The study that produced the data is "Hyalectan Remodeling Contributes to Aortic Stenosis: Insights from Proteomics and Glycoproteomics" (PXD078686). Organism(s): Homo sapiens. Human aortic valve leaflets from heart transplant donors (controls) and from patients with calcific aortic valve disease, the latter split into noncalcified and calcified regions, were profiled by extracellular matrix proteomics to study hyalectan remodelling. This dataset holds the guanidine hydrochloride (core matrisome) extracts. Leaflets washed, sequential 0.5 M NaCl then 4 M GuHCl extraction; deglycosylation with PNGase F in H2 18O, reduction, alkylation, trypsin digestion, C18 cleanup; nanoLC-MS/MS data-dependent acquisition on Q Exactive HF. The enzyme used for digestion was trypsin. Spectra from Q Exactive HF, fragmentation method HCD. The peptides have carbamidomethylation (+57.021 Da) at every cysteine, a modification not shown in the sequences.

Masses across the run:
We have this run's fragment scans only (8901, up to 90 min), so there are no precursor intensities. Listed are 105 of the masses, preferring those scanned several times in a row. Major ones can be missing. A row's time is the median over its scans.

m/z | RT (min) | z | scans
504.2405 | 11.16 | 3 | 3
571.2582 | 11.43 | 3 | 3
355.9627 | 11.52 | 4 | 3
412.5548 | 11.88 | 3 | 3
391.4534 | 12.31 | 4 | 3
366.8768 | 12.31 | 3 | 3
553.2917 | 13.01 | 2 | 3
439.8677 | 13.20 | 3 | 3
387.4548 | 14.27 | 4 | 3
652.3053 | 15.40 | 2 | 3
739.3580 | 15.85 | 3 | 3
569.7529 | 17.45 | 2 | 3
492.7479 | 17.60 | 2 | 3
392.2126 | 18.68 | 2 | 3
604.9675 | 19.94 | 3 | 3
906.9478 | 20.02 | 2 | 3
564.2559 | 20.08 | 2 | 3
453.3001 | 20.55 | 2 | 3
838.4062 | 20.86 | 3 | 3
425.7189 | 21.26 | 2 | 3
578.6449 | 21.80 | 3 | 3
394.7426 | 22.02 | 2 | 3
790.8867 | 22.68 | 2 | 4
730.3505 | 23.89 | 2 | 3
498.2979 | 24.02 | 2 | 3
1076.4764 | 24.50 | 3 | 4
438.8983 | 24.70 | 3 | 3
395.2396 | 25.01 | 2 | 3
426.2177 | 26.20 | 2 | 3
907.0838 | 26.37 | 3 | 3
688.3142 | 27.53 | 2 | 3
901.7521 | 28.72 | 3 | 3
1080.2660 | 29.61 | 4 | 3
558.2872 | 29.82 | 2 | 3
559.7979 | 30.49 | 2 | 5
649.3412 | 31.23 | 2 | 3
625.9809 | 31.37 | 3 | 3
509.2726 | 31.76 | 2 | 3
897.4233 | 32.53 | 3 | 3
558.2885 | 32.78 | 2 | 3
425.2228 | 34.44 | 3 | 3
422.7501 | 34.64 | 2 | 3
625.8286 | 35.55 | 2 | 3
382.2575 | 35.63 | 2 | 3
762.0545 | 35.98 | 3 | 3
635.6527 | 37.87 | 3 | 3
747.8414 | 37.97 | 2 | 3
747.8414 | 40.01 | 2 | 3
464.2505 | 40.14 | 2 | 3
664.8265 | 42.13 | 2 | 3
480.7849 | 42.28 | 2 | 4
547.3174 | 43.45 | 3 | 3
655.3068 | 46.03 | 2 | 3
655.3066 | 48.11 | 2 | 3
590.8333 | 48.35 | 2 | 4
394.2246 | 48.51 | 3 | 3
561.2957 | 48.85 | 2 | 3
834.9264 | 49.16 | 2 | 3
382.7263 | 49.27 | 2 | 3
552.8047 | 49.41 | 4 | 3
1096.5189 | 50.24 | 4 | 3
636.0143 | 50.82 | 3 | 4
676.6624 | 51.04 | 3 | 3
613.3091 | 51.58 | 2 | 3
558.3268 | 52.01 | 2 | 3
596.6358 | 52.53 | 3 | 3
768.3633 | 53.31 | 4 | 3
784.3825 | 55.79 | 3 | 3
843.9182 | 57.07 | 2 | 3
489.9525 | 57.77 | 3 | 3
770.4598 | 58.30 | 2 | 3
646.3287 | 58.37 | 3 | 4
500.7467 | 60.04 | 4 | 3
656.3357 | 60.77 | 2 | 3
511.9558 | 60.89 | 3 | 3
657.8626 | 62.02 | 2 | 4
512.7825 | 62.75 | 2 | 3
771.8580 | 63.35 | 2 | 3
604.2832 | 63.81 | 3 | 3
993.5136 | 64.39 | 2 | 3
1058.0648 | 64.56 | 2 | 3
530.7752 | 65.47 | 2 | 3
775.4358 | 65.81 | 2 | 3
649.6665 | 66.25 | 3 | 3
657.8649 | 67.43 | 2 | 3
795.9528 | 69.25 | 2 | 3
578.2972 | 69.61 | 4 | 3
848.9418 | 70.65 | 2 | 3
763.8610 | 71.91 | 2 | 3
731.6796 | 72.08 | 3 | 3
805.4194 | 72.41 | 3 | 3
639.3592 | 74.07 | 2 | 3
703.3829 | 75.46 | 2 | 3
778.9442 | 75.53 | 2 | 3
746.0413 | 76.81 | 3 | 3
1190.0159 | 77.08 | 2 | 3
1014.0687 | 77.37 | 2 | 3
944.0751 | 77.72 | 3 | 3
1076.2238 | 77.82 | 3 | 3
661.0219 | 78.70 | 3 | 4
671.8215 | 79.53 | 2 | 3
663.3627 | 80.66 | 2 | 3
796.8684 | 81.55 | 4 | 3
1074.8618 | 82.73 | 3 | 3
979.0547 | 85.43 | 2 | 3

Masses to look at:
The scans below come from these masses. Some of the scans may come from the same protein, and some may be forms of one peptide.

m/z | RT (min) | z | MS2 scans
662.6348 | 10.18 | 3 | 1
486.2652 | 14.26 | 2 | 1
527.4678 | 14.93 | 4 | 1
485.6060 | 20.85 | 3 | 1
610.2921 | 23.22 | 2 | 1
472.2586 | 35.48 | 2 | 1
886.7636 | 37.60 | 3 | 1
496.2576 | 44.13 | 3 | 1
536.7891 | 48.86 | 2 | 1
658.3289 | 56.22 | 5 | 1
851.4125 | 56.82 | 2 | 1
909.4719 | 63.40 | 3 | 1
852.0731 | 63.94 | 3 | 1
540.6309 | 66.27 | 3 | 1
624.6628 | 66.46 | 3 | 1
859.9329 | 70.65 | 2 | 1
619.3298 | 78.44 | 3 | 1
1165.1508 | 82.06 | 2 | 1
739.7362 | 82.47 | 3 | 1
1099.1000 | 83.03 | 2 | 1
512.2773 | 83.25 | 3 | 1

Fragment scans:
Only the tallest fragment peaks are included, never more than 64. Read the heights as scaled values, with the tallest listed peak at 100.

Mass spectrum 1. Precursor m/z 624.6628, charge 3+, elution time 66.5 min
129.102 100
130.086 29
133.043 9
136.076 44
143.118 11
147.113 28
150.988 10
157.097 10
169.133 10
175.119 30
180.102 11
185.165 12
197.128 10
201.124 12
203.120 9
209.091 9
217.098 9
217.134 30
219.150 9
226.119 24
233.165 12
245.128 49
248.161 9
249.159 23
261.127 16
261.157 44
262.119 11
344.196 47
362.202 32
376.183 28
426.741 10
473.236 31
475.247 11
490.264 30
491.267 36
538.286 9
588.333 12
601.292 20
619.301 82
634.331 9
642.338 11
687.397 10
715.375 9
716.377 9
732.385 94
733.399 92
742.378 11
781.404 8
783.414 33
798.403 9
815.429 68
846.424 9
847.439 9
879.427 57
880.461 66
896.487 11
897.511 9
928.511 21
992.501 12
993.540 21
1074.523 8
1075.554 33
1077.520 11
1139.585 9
Matched peaks: 129.102 = y1-H2O, 732.385 = y6, 733.399 = b6, 619.301 = y5, 880.461 = b7, 879.427 = y7, 245.128 = int. PF, 344.196 = y3-H2O, 261.157 = int. FL, 491.267 = int. PFVF, 362.202 = y3, 473.236 = y4-NH3, 217.134 = int. PF-CO, 490.264 = y4, 130.086 = y1-NH3, 147.113 = y1, 993.540 = b8, 928.511 = y8-CH4SO, 601.292 = y5-H2O, 261.127 = int. LM[Oxidation], 233.165 = int. FL-CO, 992.501 = y8, 262.119 = b2, 634.331 = b5, 1139.585 = y9, 716.377 = b6-NH3, 715.375 = y6-NH3, 248.161 = y2
Suggested sequence: FNKPFVFLM[Oxidation]IEQNTK (0.99)
Protein: Alpha-1-antitrypsin (SERPINA1, P01009)

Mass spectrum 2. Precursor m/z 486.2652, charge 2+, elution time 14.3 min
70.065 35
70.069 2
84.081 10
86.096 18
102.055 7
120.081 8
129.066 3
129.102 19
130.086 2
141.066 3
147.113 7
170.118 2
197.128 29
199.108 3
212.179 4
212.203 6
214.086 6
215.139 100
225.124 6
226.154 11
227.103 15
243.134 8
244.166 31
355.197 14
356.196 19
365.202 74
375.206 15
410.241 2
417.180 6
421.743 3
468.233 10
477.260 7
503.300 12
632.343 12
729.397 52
Matched peaks: 215.139 = a2, 365.202 = y6²⁺, 729.397 = y6, 70.065 = immonium P, 244.166 = y2, 356.196 = y6-H2O²⁺, 129.102 = y1-H2O, 86.096 = immonium L/I, 227.103 = int. PE, 375.206 = y3, 355.197 = int. PEK, 503.300 = y4, 632.343 = y5, 226.154 = y2-H2O, 84.081 = immonium K-NH3, 243.134 = b2, 477.260 = prec-H2O²⁺, 102.055 = a1, 147.113 = y1, 225.124 = b2-H2O, 199.108 = int. PE-CO, 421.743 = y7²⁺, 130.086 = y1-NH3
Suggested sequence: ELPEKMPK (0.99)
Protein: Decorin (DCN, P07585)

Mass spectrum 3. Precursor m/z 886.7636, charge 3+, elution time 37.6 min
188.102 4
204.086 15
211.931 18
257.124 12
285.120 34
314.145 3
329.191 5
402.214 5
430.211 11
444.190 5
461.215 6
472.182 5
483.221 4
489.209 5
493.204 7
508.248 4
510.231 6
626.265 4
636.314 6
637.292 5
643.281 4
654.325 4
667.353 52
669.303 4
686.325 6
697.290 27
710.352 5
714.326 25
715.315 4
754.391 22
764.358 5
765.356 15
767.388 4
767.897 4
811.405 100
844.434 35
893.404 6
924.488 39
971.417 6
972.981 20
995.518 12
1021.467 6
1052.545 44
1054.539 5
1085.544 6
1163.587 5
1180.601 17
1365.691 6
Matched peaks: -
Suggested sequence: unidentified

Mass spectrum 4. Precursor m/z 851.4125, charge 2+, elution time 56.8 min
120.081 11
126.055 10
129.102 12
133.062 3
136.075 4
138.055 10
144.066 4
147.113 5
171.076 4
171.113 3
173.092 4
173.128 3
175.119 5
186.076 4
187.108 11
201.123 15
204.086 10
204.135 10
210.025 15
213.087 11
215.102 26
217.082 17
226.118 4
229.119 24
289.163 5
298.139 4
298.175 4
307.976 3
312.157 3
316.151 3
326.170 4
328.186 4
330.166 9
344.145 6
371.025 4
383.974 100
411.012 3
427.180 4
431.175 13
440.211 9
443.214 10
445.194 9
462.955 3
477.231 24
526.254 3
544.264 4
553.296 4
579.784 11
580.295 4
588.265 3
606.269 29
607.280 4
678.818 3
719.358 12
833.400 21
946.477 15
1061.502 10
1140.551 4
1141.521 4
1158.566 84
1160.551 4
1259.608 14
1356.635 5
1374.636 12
Matched peaks: 1158.566 = y11, 606.269 = y6, 215.102 = b2, 477.231 = y5, 229.119 = int. DI, 833.400 = y8, 217.082 = int. DT, 201.123 = int. DI-CO, 946.477 = y9, 1259.608 = y12, 719.358 = y7, 129.102 = y1-H2O, 1374.636 = y13, 213.087 = int. PD, 579.784 = y11²⁺, 187.108 = a2, 1061.502 = y10, 443.214 = b4, 204.135 = y2, 330.166 = int. IDT, 445.194 = int. DIDT, 440.211 = int. PDIN, 344.145 = int. DID, 1356.635 = y13-H2O, 147.113 = y1, 328.186 = b3, 326.170 = int. PDI, 1141.521 = y11-NH3, 1140.551 = y11-H2O, 553.296 = int. PDINI, 544.264 = b5, 588.265 = y6-H2O, 526.254 = b5-H2O, 316.151 = y3-NH3, 312.157 = int. IDT-H2O, 678.818 = y13-H2O²⁺
Suggested sequence: VDIDTPDINIEGSEGK (0.99)
Protein: Neuroblast differentiation-associated protein AHNAK (AHNAK, Q09666)

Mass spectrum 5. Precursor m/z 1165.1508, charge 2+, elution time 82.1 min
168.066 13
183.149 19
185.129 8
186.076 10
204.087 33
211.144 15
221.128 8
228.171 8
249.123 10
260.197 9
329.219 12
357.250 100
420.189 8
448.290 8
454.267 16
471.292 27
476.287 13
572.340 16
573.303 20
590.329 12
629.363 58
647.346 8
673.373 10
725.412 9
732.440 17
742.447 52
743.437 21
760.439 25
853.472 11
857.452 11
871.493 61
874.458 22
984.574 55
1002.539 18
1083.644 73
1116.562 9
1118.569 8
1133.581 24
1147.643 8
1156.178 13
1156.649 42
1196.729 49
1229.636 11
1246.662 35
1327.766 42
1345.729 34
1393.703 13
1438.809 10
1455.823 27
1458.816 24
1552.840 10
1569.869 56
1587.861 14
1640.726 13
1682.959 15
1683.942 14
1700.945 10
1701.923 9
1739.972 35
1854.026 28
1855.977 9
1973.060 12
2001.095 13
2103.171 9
Matched peaks: 357.250 = y3, 1083.644 = y10, 871.493 = y8, 629.363 = y6, 1569.869 = y14, 984.574 = y9, 742.447 = y7, 1196.729 = y11, 1156.649 = prec-NH3²⁺, 1327.766 = y12, 1739.972 = y16, 1246.662 = b11, 1345.729 = b12, 1854.026 = y17, 471.292 = y4, 1455.823 = y13, 760.439 = b7, 1458.816 = b13, 1133.581 = b10, 573.303 = b5-NH3, 1002.539 = b9, 732.440 = a7, 572.340 = y5, 454.267 = y4-NH3, 211.144 = b2-NH3, 1682.959 = y15, 1587.861 = b14, 476.287 = b4, 2001.095 = y18, 590.329 = b5, 1973.060 = b18, 329.219 = b3, 1229.636 = b11-NH3, 853.472 = y8-H2O, 857.452 = b8-NH3, 1438.809 = y13-NH3, 249.123 = int. TF, 1552.840 = y14-NH3, 1700.945 = b15, 673.373 = b12²⁺, 1116.562 = b10-NH3, 725.412 = y7-NH3, 260.197 = y2, 448.290 = a4, 228.171 = b2, 647.346 = b6, 420.189 = int. TFNG, 221.128 = int. TF-CO
Suggested sequence: KVTFNGLNQMIVIELGTNPLK (0.99)
Protein: Decorin (DCN, P07585)

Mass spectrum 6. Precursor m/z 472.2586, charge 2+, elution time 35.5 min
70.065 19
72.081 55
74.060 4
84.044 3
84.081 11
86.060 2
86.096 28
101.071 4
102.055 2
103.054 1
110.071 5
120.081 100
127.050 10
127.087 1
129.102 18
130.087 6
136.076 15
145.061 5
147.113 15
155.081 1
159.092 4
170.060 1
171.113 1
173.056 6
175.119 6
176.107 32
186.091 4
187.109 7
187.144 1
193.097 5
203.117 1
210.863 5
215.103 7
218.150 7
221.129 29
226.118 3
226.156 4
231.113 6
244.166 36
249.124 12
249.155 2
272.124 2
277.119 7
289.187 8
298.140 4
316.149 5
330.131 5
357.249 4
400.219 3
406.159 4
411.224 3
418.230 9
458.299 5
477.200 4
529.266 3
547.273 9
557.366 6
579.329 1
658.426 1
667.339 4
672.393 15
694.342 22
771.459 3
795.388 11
Matched peaks: 72.081 = immonium V, 244.166 = y2, 86.096 = immonium L/I, 70.065 = immonium P, 129.102 = y1-H2O, 672.393 = y6, 147.113 = y1, 84.081 = immonium K-NH3, 557.366 = y5, 173.056 = b2, 130.087 = y1-NH3, 145.061 = a2, 330.131 = int. DVD, 316.149 = int. DVT, 458.299 = y4, 298.140 = int. DVT-H2O, 226.156 = y2-H2O, 74.060 = immonium T, 357.249 = y3, 771.459 = y7, 272.124 = b3
Suggested sequence: GDVDVTLPK (0.95)
Protein: Neuroblast differentiation-associated protein AHNAK (AHNAK, Q09666)
Probable co-eluting peptide: FTFEEAAK, charge 2, m/z 471.73; its peaks: 218.150 = y2, 249.124 = b2, 289.187 = y3, 418.230 = y4, 547.273 = y5, 694.342 = y6, 795.388 = y7

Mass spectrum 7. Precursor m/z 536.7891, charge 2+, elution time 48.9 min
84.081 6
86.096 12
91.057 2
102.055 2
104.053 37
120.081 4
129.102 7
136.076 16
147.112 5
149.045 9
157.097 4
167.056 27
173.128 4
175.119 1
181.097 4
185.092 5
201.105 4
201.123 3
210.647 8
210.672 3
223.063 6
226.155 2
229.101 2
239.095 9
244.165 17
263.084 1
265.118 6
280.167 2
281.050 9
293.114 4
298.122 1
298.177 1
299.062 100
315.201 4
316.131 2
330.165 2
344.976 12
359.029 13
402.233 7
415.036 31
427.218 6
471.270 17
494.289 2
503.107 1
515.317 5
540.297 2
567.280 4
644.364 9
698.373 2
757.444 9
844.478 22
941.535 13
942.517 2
Matched peaks: 104.053 = immonium M, 844.478 = y8, 244.165 = y2, 471.270 = y9²⁺, 941.535 = y9, 86.096 = immonium L/I, 757.444 = y7, 644.364 = y6, 129.102 = y1-H2O, 402.233 = y4, 427.218 = int. PSLE, 84.081 = immonium K-NH3, 515.317 = y5, 147.112 = y1, 315.201 = y3, 201.105 = a2, 316.131 = b3, 226.155 = y2-H2O, 102.055 = immonium E, 229.101 = b2, 330.165 = int. SLE, 298.177 = y3-NH3, 298.122 = b3-H2O
Suggested sequence: MPSLEISAPK (0.99)
Protein: Neuroblast differentiation-associated protein AHNAK (AHNAK, Q09666)

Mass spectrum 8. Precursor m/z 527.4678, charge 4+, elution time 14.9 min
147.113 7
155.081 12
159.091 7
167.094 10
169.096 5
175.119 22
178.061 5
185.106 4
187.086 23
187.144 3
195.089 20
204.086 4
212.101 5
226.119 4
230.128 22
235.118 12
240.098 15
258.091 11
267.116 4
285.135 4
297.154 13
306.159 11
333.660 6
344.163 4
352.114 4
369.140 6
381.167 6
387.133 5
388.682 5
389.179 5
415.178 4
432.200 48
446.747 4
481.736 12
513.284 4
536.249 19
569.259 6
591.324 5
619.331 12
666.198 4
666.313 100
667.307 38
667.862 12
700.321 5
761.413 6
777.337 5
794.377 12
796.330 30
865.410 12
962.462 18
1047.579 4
Matched peaks: 666.313 = y5, 432.200 = y3, 175.119 = y1, 230.128 = a2, 195.089 = int. GH, 962.462 = y8, 297.154 = int. PAQ, 481.736 = y8²⁺, 794.377 = y6, 235.118 = int. HP, 865.410 = y7, 258.091 = int. PC, 167.094 = int. GH-CO, 159.091 = immonium W, 381.167 = int. WGH, 569.259 = y4, 333.660 = y5²⁺, 777.337 = y6-NH3, 169.096 = int. PA, 387.133 = int. PCE, 389.179 = y6-NH3²⁺, 226.119 = int. QP, 415.178 = y3-NH3, 285.135 = y4²⁺
Suggested sequence: AWGHPCEM[Oxidation]CPAQPHPCR (0.90)
Protein: Fibrillin-1 (FBN1, P35555)

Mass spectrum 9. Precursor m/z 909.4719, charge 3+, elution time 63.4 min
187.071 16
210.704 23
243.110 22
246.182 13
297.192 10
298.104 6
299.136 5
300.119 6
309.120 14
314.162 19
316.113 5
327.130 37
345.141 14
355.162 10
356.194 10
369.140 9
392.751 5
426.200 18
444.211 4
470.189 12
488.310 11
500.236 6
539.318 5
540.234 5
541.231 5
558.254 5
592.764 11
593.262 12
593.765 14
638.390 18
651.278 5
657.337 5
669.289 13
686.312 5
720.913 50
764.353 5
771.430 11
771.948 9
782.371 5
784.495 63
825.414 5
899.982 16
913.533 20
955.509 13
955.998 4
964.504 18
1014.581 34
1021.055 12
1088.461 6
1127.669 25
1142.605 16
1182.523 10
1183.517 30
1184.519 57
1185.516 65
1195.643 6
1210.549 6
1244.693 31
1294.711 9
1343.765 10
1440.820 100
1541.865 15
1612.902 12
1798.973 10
Matched peaks: -
Suggested sequence: none found

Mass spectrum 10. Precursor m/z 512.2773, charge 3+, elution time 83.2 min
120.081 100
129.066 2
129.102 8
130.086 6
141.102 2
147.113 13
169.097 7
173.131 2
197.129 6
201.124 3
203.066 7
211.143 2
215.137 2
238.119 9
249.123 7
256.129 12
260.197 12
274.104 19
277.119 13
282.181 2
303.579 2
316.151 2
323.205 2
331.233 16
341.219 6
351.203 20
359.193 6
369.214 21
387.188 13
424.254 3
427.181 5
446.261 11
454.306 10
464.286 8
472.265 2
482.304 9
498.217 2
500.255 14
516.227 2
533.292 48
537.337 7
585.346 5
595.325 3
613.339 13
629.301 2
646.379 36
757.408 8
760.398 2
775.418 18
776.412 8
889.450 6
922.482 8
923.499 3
Matched peaks: 120.081 = immonium F, 533.292 = y5, 646.379 = y6, 369.214 = b4, 351.203 = b4-H2O, 274.104 = int. SDA, 775.418 = y7, 331.233 = y3, 500.255 = int. PASLM, 387.188 = int. ISDA, 613.339 = b6, 147.113 = y1, 277.119 = int. FE, 260.197 = y2, 256.129 = int. PAS, 446.261 = y4, 482.304 = b5, 238.119 = int. PAS-H2O, 464.286 = b5-H2O, 129.102 = y1-H2O, 757.408 = y7-H2O, 922.482 = y8, 203.066 = int. SD, 169.097 = int. PA, 249.123 = int. FE-CO, 341.219 = a4, 889.450 = b8, 130.086 = y1-NH3, 585.346 = a6, 595.325 = b6-H2O, 201.124 = int. SL, 316.151 = int. ISD, 760.398 = b7, 282.181 = b3, 211.143 = b2, 141.102 = int. PA-CO
Suggested sequence: LPASLMFEISDALK (0.99)
Protein: Target of Nesh-SH3 (ABI3BP, Q7Z7G0)

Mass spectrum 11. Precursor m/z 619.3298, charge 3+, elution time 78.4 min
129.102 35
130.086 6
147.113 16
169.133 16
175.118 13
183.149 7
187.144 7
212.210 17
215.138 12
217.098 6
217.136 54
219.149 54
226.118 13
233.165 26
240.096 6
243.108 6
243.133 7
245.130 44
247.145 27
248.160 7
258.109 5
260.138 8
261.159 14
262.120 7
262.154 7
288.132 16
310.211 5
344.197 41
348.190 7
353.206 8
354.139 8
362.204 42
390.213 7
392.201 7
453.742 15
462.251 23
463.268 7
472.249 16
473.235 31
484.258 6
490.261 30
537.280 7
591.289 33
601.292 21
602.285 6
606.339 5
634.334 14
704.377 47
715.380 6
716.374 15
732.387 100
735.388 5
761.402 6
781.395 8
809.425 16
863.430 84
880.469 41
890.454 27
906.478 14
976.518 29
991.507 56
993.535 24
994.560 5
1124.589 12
Relative to scan 1, this peptide measures about 16.00 Da lighter. Shared peaks include scan 1's b2, b5, b7, y1, y2, y3, y4 and y6. Shifted by that mass: that scan's y7 to 863.430, y8 to 976.518.
Matched peaks: 732.387 = y6, 863.430 = y7, 245.130 = int. PF, 362.204 = y3, 344.197 = int. PFV, 880.469 = b7, 129.102 = y1-H2O, 473.235 = y4-NH3, 490.261 = y4, 976.518 = y8, 233.165 = int. FL-CO, 601.292 = y5-H2O, 147.113 = y1, 472.249 = y4-H2O, 716.374 = b6-NH3, 261.159 = int. FL, 634.334 = b5, 215.138 = int. IE-CO, 1124.589 = b9, 262.120 = b2, 390.213 = b3, 392.201 = int. FLM, 248.160 = y2, 243.133 = int. IE, 130.086 = y1-NH3, 240.096 = int. EQ-H2O, 243.108 = int. QN, 735.388 = int. PFVFLM, 606.339 = a5, 258.109 = int. EQ
Suggested sequence: FNKPFVFLMIEQNTK (0.99)
Protein: Alpha-1-antitrypsin (SERPINA1, P01009)
Probable co-eluting peptide: FVTWIEGVMR, charge 2, m/z 619.32; its peaks: 175.118 = y1, 247.145 = b2, 348.190 = b3, 462.251 = y4, 591.289 = y5, 704.377 = y6, 890.454 = y7, 991.507 = y8

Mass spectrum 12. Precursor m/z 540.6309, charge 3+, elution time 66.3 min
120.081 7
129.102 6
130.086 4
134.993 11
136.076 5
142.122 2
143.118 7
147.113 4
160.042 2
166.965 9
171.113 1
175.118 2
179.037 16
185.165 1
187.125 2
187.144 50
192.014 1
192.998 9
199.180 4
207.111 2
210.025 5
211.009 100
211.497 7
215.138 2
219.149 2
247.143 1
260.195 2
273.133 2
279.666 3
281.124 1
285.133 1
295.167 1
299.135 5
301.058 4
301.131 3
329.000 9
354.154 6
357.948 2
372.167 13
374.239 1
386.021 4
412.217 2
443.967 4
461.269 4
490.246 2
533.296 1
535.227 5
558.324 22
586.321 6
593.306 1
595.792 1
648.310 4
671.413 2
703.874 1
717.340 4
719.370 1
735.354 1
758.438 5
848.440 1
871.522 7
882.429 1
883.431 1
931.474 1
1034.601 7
Matched peaks: 187.144 = a2, 558.324 = y5, 372.167 = int. SFH, 871.522 = y8, 120.081 = immonium F, 354.154 = int. SFH-H2O, 129.102 = y1-H2O, 586.321 = y10²⁺, 299.135 = int. PSN, 535.227 = int. SFHY, 758.438 = y7, 136.076 = immonium Y, 130.086 = y1-NH3, 147.113 = y1, 461.269 = y4, 279.666 = y5²⁺, 215.138 = b2, 412.217 = int. LPSN, 260.195 = y2, 671.413 = y6, 374.239 = y3, 281.124 = int. PSN-H2O, 931.474 = b8-H2O
Suggested sequence: TISFHYLSLPSNLK (0.99)
Protein: Fibulin-7 (FBLN7, Q53RD9)

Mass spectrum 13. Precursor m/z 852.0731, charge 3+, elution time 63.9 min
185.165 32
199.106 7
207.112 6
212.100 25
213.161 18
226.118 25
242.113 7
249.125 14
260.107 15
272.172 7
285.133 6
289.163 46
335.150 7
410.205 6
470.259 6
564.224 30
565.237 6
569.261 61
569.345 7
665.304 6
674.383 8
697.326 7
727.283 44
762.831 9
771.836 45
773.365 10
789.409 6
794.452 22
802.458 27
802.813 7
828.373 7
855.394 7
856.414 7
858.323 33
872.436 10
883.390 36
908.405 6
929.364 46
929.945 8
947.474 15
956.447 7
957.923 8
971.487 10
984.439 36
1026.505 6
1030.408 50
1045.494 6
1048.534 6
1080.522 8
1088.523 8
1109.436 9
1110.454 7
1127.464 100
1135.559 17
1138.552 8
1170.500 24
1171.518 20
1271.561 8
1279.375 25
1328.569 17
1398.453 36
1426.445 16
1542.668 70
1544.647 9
Matched peaks: 569.261 = y4, 883.390 = y7, 984.439 = y8, 185.165 = a2, 1170.500 = y9, 213.161 = b2, 1328.569 = y11, 1271.561 = y10, 242.113 = int. GPS, 335.150 = y2, 697.326 = y5, 470.259 = int. PSSVV, 285.133 = y4²⁺
Suggested sequence: LVGPSSVVCLPN[Deamidated]GTWTGEQPHCR at M+2 (0.85) / LVGPSSVVCLPNGTWTGEQPHCR at M+3 (0.05)
The 1 Da shift has two readings: isotope or deamidation.
Protein: Fibulin-7 (FBLN7, Q53RD9)

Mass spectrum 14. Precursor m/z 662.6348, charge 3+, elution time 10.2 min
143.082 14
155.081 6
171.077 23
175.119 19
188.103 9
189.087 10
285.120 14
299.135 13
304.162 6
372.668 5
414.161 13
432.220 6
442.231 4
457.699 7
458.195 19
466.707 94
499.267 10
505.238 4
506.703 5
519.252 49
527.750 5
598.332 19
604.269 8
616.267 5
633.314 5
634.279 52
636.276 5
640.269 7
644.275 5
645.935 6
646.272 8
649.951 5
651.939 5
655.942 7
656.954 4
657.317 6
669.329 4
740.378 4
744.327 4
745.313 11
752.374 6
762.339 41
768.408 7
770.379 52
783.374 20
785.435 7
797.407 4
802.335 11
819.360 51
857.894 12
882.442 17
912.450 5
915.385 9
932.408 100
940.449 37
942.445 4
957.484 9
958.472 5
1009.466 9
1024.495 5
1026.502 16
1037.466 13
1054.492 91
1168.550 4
Matched peaks: 932.408 = y8, 466.707 = y8²⁺, 1054.492 = b11, 770.379 = b8, 634.279 = y5, 819.360 = y7, 519.252 = y4, 762.339 = y6, 940.449 = b10, 171.077 = int. P[Oxidation]G, 175.119 = y1, 458.195 = y8-NH3²⁺, 598.332 = b6, 1026.502 = a11, 143.082 = int. P[Oxidation]G-CO, 285.120 = int. P[Oxidation]GN, 414.161 = int. P[Oxidation]GQD, 299.135 = int. P[Oxidation]GQ, 1037.466 = b11-NH3, 857.894 = y16²⁺, 745.313 = y6-NH3, 802.335 = y7-NH3, 915.385 = y8-NH3, 604.269 = b13-NH3²⁺, 457.699 = y8-H2O²⁺, 304.162 = y2, 752.374 = b8-H2O, 432.220 = y3, 912.450 = a10, 372.668 = y6-H2O²⁺, 527.750 = b11²⁺, 616.267 = y5-H2O, 442.231 = b5, 744.327 = y6-H2O, 656.954 = prec-NH3³⁺
Suggested sequence: GDVGIRGDP[Oxidation]GNP[Oxidation]GQDSQER (0.75) / none of these (0.25)
Protein: Collagen alpha-3(VI) chain (COL6A3, P12111), if the peptide is right

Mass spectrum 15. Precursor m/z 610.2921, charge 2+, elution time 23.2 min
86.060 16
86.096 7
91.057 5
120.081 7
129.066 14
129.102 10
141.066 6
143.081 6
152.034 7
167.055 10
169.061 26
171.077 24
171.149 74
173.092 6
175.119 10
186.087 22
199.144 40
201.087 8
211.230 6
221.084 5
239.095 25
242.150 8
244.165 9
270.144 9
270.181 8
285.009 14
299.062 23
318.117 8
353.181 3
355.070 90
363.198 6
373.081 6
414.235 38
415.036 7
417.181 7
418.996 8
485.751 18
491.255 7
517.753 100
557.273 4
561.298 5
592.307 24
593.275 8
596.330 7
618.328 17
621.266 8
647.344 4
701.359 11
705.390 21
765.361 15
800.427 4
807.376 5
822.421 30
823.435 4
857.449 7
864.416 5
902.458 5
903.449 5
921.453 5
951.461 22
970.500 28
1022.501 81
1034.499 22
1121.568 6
Matched peaks: -
Suggested sequence: not identified

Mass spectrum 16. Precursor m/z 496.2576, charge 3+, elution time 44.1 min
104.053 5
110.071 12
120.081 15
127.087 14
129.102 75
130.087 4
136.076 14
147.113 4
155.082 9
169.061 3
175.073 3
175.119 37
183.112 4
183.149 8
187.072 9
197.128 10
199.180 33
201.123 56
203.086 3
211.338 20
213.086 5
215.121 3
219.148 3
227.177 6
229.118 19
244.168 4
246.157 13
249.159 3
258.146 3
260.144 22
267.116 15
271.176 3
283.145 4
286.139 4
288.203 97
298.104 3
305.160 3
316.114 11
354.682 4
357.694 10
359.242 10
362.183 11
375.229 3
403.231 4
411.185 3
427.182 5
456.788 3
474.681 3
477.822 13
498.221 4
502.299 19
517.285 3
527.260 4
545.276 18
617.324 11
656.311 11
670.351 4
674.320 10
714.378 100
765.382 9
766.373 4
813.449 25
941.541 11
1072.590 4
Matched peaks: 714.378 = y6, 288.203 = y2, 201.123 = a2, 175.119 = y1, 813.449 = y7, 260.144 = int. MK, 502.299 = y4, 229.118 = b2, 316.114 = int. EGE, 617.324 = y5, 656.311 = b6-H2O, 941.541 = y8, 197.128 = int. VP, 674.320 = b6, 357.694 = y6²⁺, 187.072 = int. EG, 104.053 = immonium M, 213.086 = int. PD, 427.182 = int. PDVD, 403.231 = y3, 1072.590 = y9, 286.139 = b3, 271.176 = y2-NH3, 298.104 = int. EGE-H2O, 258.146 = a3, 169.061 = int. EG-H2O
Suggested sequence: VEGEMKVPDVDIR (0.99)
Protein: Neuroblast differentiation-associated protein AHNAK (AHNAK, Q09666)

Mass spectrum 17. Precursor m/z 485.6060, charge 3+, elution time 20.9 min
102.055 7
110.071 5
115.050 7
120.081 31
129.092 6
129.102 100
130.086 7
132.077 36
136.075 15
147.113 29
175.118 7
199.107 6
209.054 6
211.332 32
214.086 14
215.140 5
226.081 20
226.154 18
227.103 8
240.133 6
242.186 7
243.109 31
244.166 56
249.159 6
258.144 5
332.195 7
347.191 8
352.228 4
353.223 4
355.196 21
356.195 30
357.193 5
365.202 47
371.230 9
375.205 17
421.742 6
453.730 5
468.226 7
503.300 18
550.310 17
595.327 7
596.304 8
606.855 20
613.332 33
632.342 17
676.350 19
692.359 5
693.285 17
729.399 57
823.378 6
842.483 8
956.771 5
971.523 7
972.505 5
Against scan 2, this peptide measures about 483.28 Da heavier. Recurring here: scan 2's y1, y2, y3, y4, y5, y6, y6²⁺ and y7²⁺.
Matched peaks: 129.102 = y1-H2O, 729.399 = y6, 244.166 = y2, 365.202 = y6²⁺, 613.332 = b5, 243.109 = b2, 356.195 = b3, 147.113 = y1, 355.196 = b6-NH3²⁺, 606.855 = y10²⁺, 226.081 = b2-NH3, 503.300 = y4, 226.154 = y2-H2O, 632.342 = y5, 375.205 = y3, 550.310 = y9²⁺, 371.230 = int. LKE, 596.304 = b5-NH3, 842.483 = y7, 227.103 = int. PE, 595.327 = b5-H2O, 971.523 = y8, 102.055 = immonium E, 242.186 = int. LK, 130.086 = y1-NH3, 240.133 = int. KE-H2O, 199.107 = int. PE-CO, 421.742 = y7²⁺, 357.193 = y3-H2O, 258.144 = int. KE
Suggested sequence: NQLKELPEKMPK (0.99)
Protein: Decorin (DCN, P07585)

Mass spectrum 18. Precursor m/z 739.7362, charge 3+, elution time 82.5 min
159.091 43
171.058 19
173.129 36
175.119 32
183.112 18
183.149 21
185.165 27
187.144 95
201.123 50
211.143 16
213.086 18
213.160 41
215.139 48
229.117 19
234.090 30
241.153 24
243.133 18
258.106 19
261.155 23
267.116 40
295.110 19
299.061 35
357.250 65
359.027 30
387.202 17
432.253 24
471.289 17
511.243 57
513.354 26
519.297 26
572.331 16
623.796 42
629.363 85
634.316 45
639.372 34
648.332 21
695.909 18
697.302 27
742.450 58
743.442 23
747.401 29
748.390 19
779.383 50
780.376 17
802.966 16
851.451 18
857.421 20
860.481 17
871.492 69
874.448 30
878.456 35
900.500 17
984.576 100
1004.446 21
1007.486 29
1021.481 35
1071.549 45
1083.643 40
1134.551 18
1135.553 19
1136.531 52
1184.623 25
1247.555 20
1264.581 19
Compared with scan 5, the neutral mass is about 112.10 Da lighter. The peaks in common include scan 5's y3, y4, y6, y7, y8, y9 and y10. Moved by the same mass: scan 5's b10 to 1021.481 (b9 here), b11 to 1134.551 (b10 here).
Matched peaks: 984.576 = y9, 629.363 = y6, 871.492 = y8, 357.250 = y3, 742.450 = y7, 201.123 = b2, 1083.643 = y10, 173.129 = a2, 1021.481 = b9, 874.448 = b8, 1004.446 = b9-NH3, 857.421 = b8-NH3, 1135.553 = b10 M+1, 1134.551 = b10, 183.112 = b2-H2O, 471.289 = y4
Suggested sequence: VTFNGLNQM[Oxidation]IVIELGTNPLK (0.99)
Protein: Decorin (DCN, P07585)

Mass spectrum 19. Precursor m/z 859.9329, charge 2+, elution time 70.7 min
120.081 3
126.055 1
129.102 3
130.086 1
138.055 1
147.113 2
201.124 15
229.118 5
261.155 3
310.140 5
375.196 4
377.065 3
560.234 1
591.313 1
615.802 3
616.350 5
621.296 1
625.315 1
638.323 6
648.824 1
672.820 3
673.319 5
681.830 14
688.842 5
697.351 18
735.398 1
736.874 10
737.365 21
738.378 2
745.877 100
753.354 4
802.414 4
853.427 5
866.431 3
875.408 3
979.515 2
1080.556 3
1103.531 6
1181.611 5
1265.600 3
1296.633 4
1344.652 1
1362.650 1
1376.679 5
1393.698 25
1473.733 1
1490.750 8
Matched peaks: 745.877 = y13²⁺, 1393.698 = y12, 737.365 = y13-NH3²⁺, 697.351 = y12²⁺, 201.124 = a2, 736.874 = y13-H2O²⁺, 1490.750 = y13, 1103.531 = b10, 229.118 = b2, 1181.611 = y10, 310.140 = int. PPD, 853.427 = b8, 1376.679 = y12-NH3, 616.350 = y5, 688.842 = y12-NH3²⁺, 375.196 = y3, 1296.633 = y11, 802.414 = y14²⁺, 753.354 = y6, 1080.556 = y9, 261.155 = y2, 866.431 = y7, 129.102 = y1-H2O, 979.515 = y8, 147.113 = y1, 591.313 = y10²⁺, 1344.652 = b12, 1473.733 = y13-NH3, 621.296 = b6-H2O, 130.086 = y1-NH3, 648.824 = y11²⁺, 625.315 = int. PPDTTL
Suggested sequence: DLPPDTTLLDLQNNK with a sodium ion in place of a proton (+21.982 Da); the site is not settled (0.90)
Protein: Decorin (DCN, P07585)

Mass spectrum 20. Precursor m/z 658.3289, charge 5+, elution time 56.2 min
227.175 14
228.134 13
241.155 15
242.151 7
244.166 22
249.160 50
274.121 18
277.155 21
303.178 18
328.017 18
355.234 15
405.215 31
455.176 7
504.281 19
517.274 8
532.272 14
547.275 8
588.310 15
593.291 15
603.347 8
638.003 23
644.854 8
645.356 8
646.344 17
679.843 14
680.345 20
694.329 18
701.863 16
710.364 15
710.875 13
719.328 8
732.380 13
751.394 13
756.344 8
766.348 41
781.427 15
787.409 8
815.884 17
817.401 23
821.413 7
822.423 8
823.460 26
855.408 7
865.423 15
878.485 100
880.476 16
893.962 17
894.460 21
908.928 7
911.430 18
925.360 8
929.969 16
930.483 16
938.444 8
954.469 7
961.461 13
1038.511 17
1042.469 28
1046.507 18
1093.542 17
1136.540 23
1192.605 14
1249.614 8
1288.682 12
Matched peaks: 878.485 = y8, 249.160 = a2, 766.348 = y14²⁺, 405.215 = b3, 1136.540 = y21²⁺, 277.155 = b2, 680.345 = b11²⁺ M+1, 504.281 = b4, 694.329 = y12²⁺, 1038.511 = y9, 815.884 = y15²⁺, 593.291 = y10²⁺, 781.427 = y7, 865.423 = y16²⁺, 679.843 = b11²⁺, 603.347 = b5, 908.928 = y17²⁺
Suggested sequence: YIQVVYLHNNNISVVGSSDFCPPGHNTKK (0.99)
Protein: Decorin (DCN, P07585)

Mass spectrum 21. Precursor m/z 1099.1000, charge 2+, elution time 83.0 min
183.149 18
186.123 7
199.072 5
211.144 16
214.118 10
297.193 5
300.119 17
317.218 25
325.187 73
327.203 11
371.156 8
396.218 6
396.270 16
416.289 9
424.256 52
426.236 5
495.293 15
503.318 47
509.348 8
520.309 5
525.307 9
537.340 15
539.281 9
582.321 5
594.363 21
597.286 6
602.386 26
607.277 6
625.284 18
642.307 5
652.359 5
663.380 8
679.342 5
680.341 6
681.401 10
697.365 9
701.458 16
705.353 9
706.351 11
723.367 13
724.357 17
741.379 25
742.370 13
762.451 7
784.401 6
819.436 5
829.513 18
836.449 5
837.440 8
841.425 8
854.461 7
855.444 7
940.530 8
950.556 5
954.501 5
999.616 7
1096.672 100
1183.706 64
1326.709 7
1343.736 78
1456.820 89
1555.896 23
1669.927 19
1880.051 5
Matched peaks: 1096.672 = y11, 1456.820 = y14, 1343.736 = y13, 325.187 = int. PLN, 1183.706 = y12, 424.256 = int. PLNV, 503.318 = y5, 602.386 = y6, 317.218 = y3, 741.379 = b7, 1555.896 = y15, 594.363 = int. PGIQVV, 1669.927 = y16, 829.513 = y8, 183.149 = int. PL-CO, 625.284 = b6-NH3, 300.119 = b3-H2O, 724.357 = b7-NH3, 211.144 = int. PL, 701.458 = y7, 495.293 = int. PGIQV, 537.340 = int. PLNVL, 723.367 = b7-H2O, 327.203 = int. LNV, 214.118 = int. NV, 697.365 = int. PLNVLC, 416.289 = y4, 940.530 = y18²⁺, 837.440 = b8-NH3, 186.123 = int. NV-CO, 1326.709 = y13-NH3, 854.461 = b8, 999.616 = y10, 642.307 = b6, 836.449 = b8-H2O, 199.072 = b2-H2O, 426.236 = int. TPLN, 1880.051 = y18
Suggested sequence: DTTPLNVLCSPGIQVVSVGIK (0.99)
Protein: Collagen alpha-1(VI) chain (COL6A1, P12109)

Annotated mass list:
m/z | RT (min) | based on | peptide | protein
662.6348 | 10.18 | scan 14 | GDVGIRGDP[Oxidation]GNP[Oxidation]GQDSQER (uncertain) | COL6A3, if the peptide is right
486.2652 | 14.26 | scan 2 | ELPEKMPK | DCN
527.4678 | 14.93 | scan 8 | AWGHPCEM[Oxidation]CPAQPHPCR | FBN1
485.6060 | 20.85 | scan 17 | NQLKELPEKMPK | DCN
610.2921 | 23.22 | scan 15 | no label | -
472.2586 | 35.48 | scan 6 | GDVDVTLPK | AHNAK
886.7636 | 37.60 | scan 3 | no label | -
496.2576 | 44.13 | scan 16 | VEGEMKVPDVDIR | AHNAK
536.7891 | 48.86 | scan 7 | MPSLEISAPK | AHNAK
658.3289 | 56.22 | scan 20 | YIQVVYLHNNNISVVGSSDFCPPGHNTKK | DCN
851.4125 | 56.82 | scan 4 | VDIDTPDINIEGSEGK | AHNAK
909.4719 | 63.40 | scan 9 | no label | -
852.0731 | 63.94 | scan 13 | LVGPSSVVCLPN[Deamidated]GTWTGEQPHCR at M+2 | FBLN7
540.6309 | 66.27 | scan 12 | TISFHYLSLPSNLK | FBLN7
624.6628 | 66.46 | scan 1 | FNKPFVFLM[Oxidation]IEQNTK | SERPINA1
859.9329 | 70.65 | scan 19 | DLPPDTTLLDLQNNK with a sodium ion in place of a proton (+21.982 Da); the site is not settled | DCN
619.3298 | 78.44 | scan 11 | FNKPFVFLMIEQNTK | SERPINA1
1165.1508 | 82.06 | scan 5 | KVTFNGLNQMIVIELGTNPLK | DCN
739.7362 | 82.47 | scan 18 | VTFNGLNQM[Oxidation]IVIELGTNPLK | DCN
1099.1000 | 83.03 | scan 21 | DTTPLNVLCSPGIQVVSVGIK | COL6A1
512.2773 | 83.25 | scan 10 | LPASLMFEISDALK | ABI3BP

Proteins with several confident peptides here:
- Scans 2, 5, 17, 18, 19 and 20: 6 peptides of Decorin (DCN, P07585). These scans cover residues 78-92, 139-150, 167-187 and 293-321 of its 359 residues.
- Scans 4, 6, 7 and 16: 4 peptides of Neuroblast differentiation-associated protein AHNAK (AHNAK, Q09666). These scans cover residues 2209-2221, 3712-3727, 4737-4745 and 4906-4915 of its 5890 residues.
- Scans 12 and 13: 2 peptides of Fibulin-7 (FBLN7, Q53RD9). These scans cover residues 113-135 and 336-349 of its 439 residues.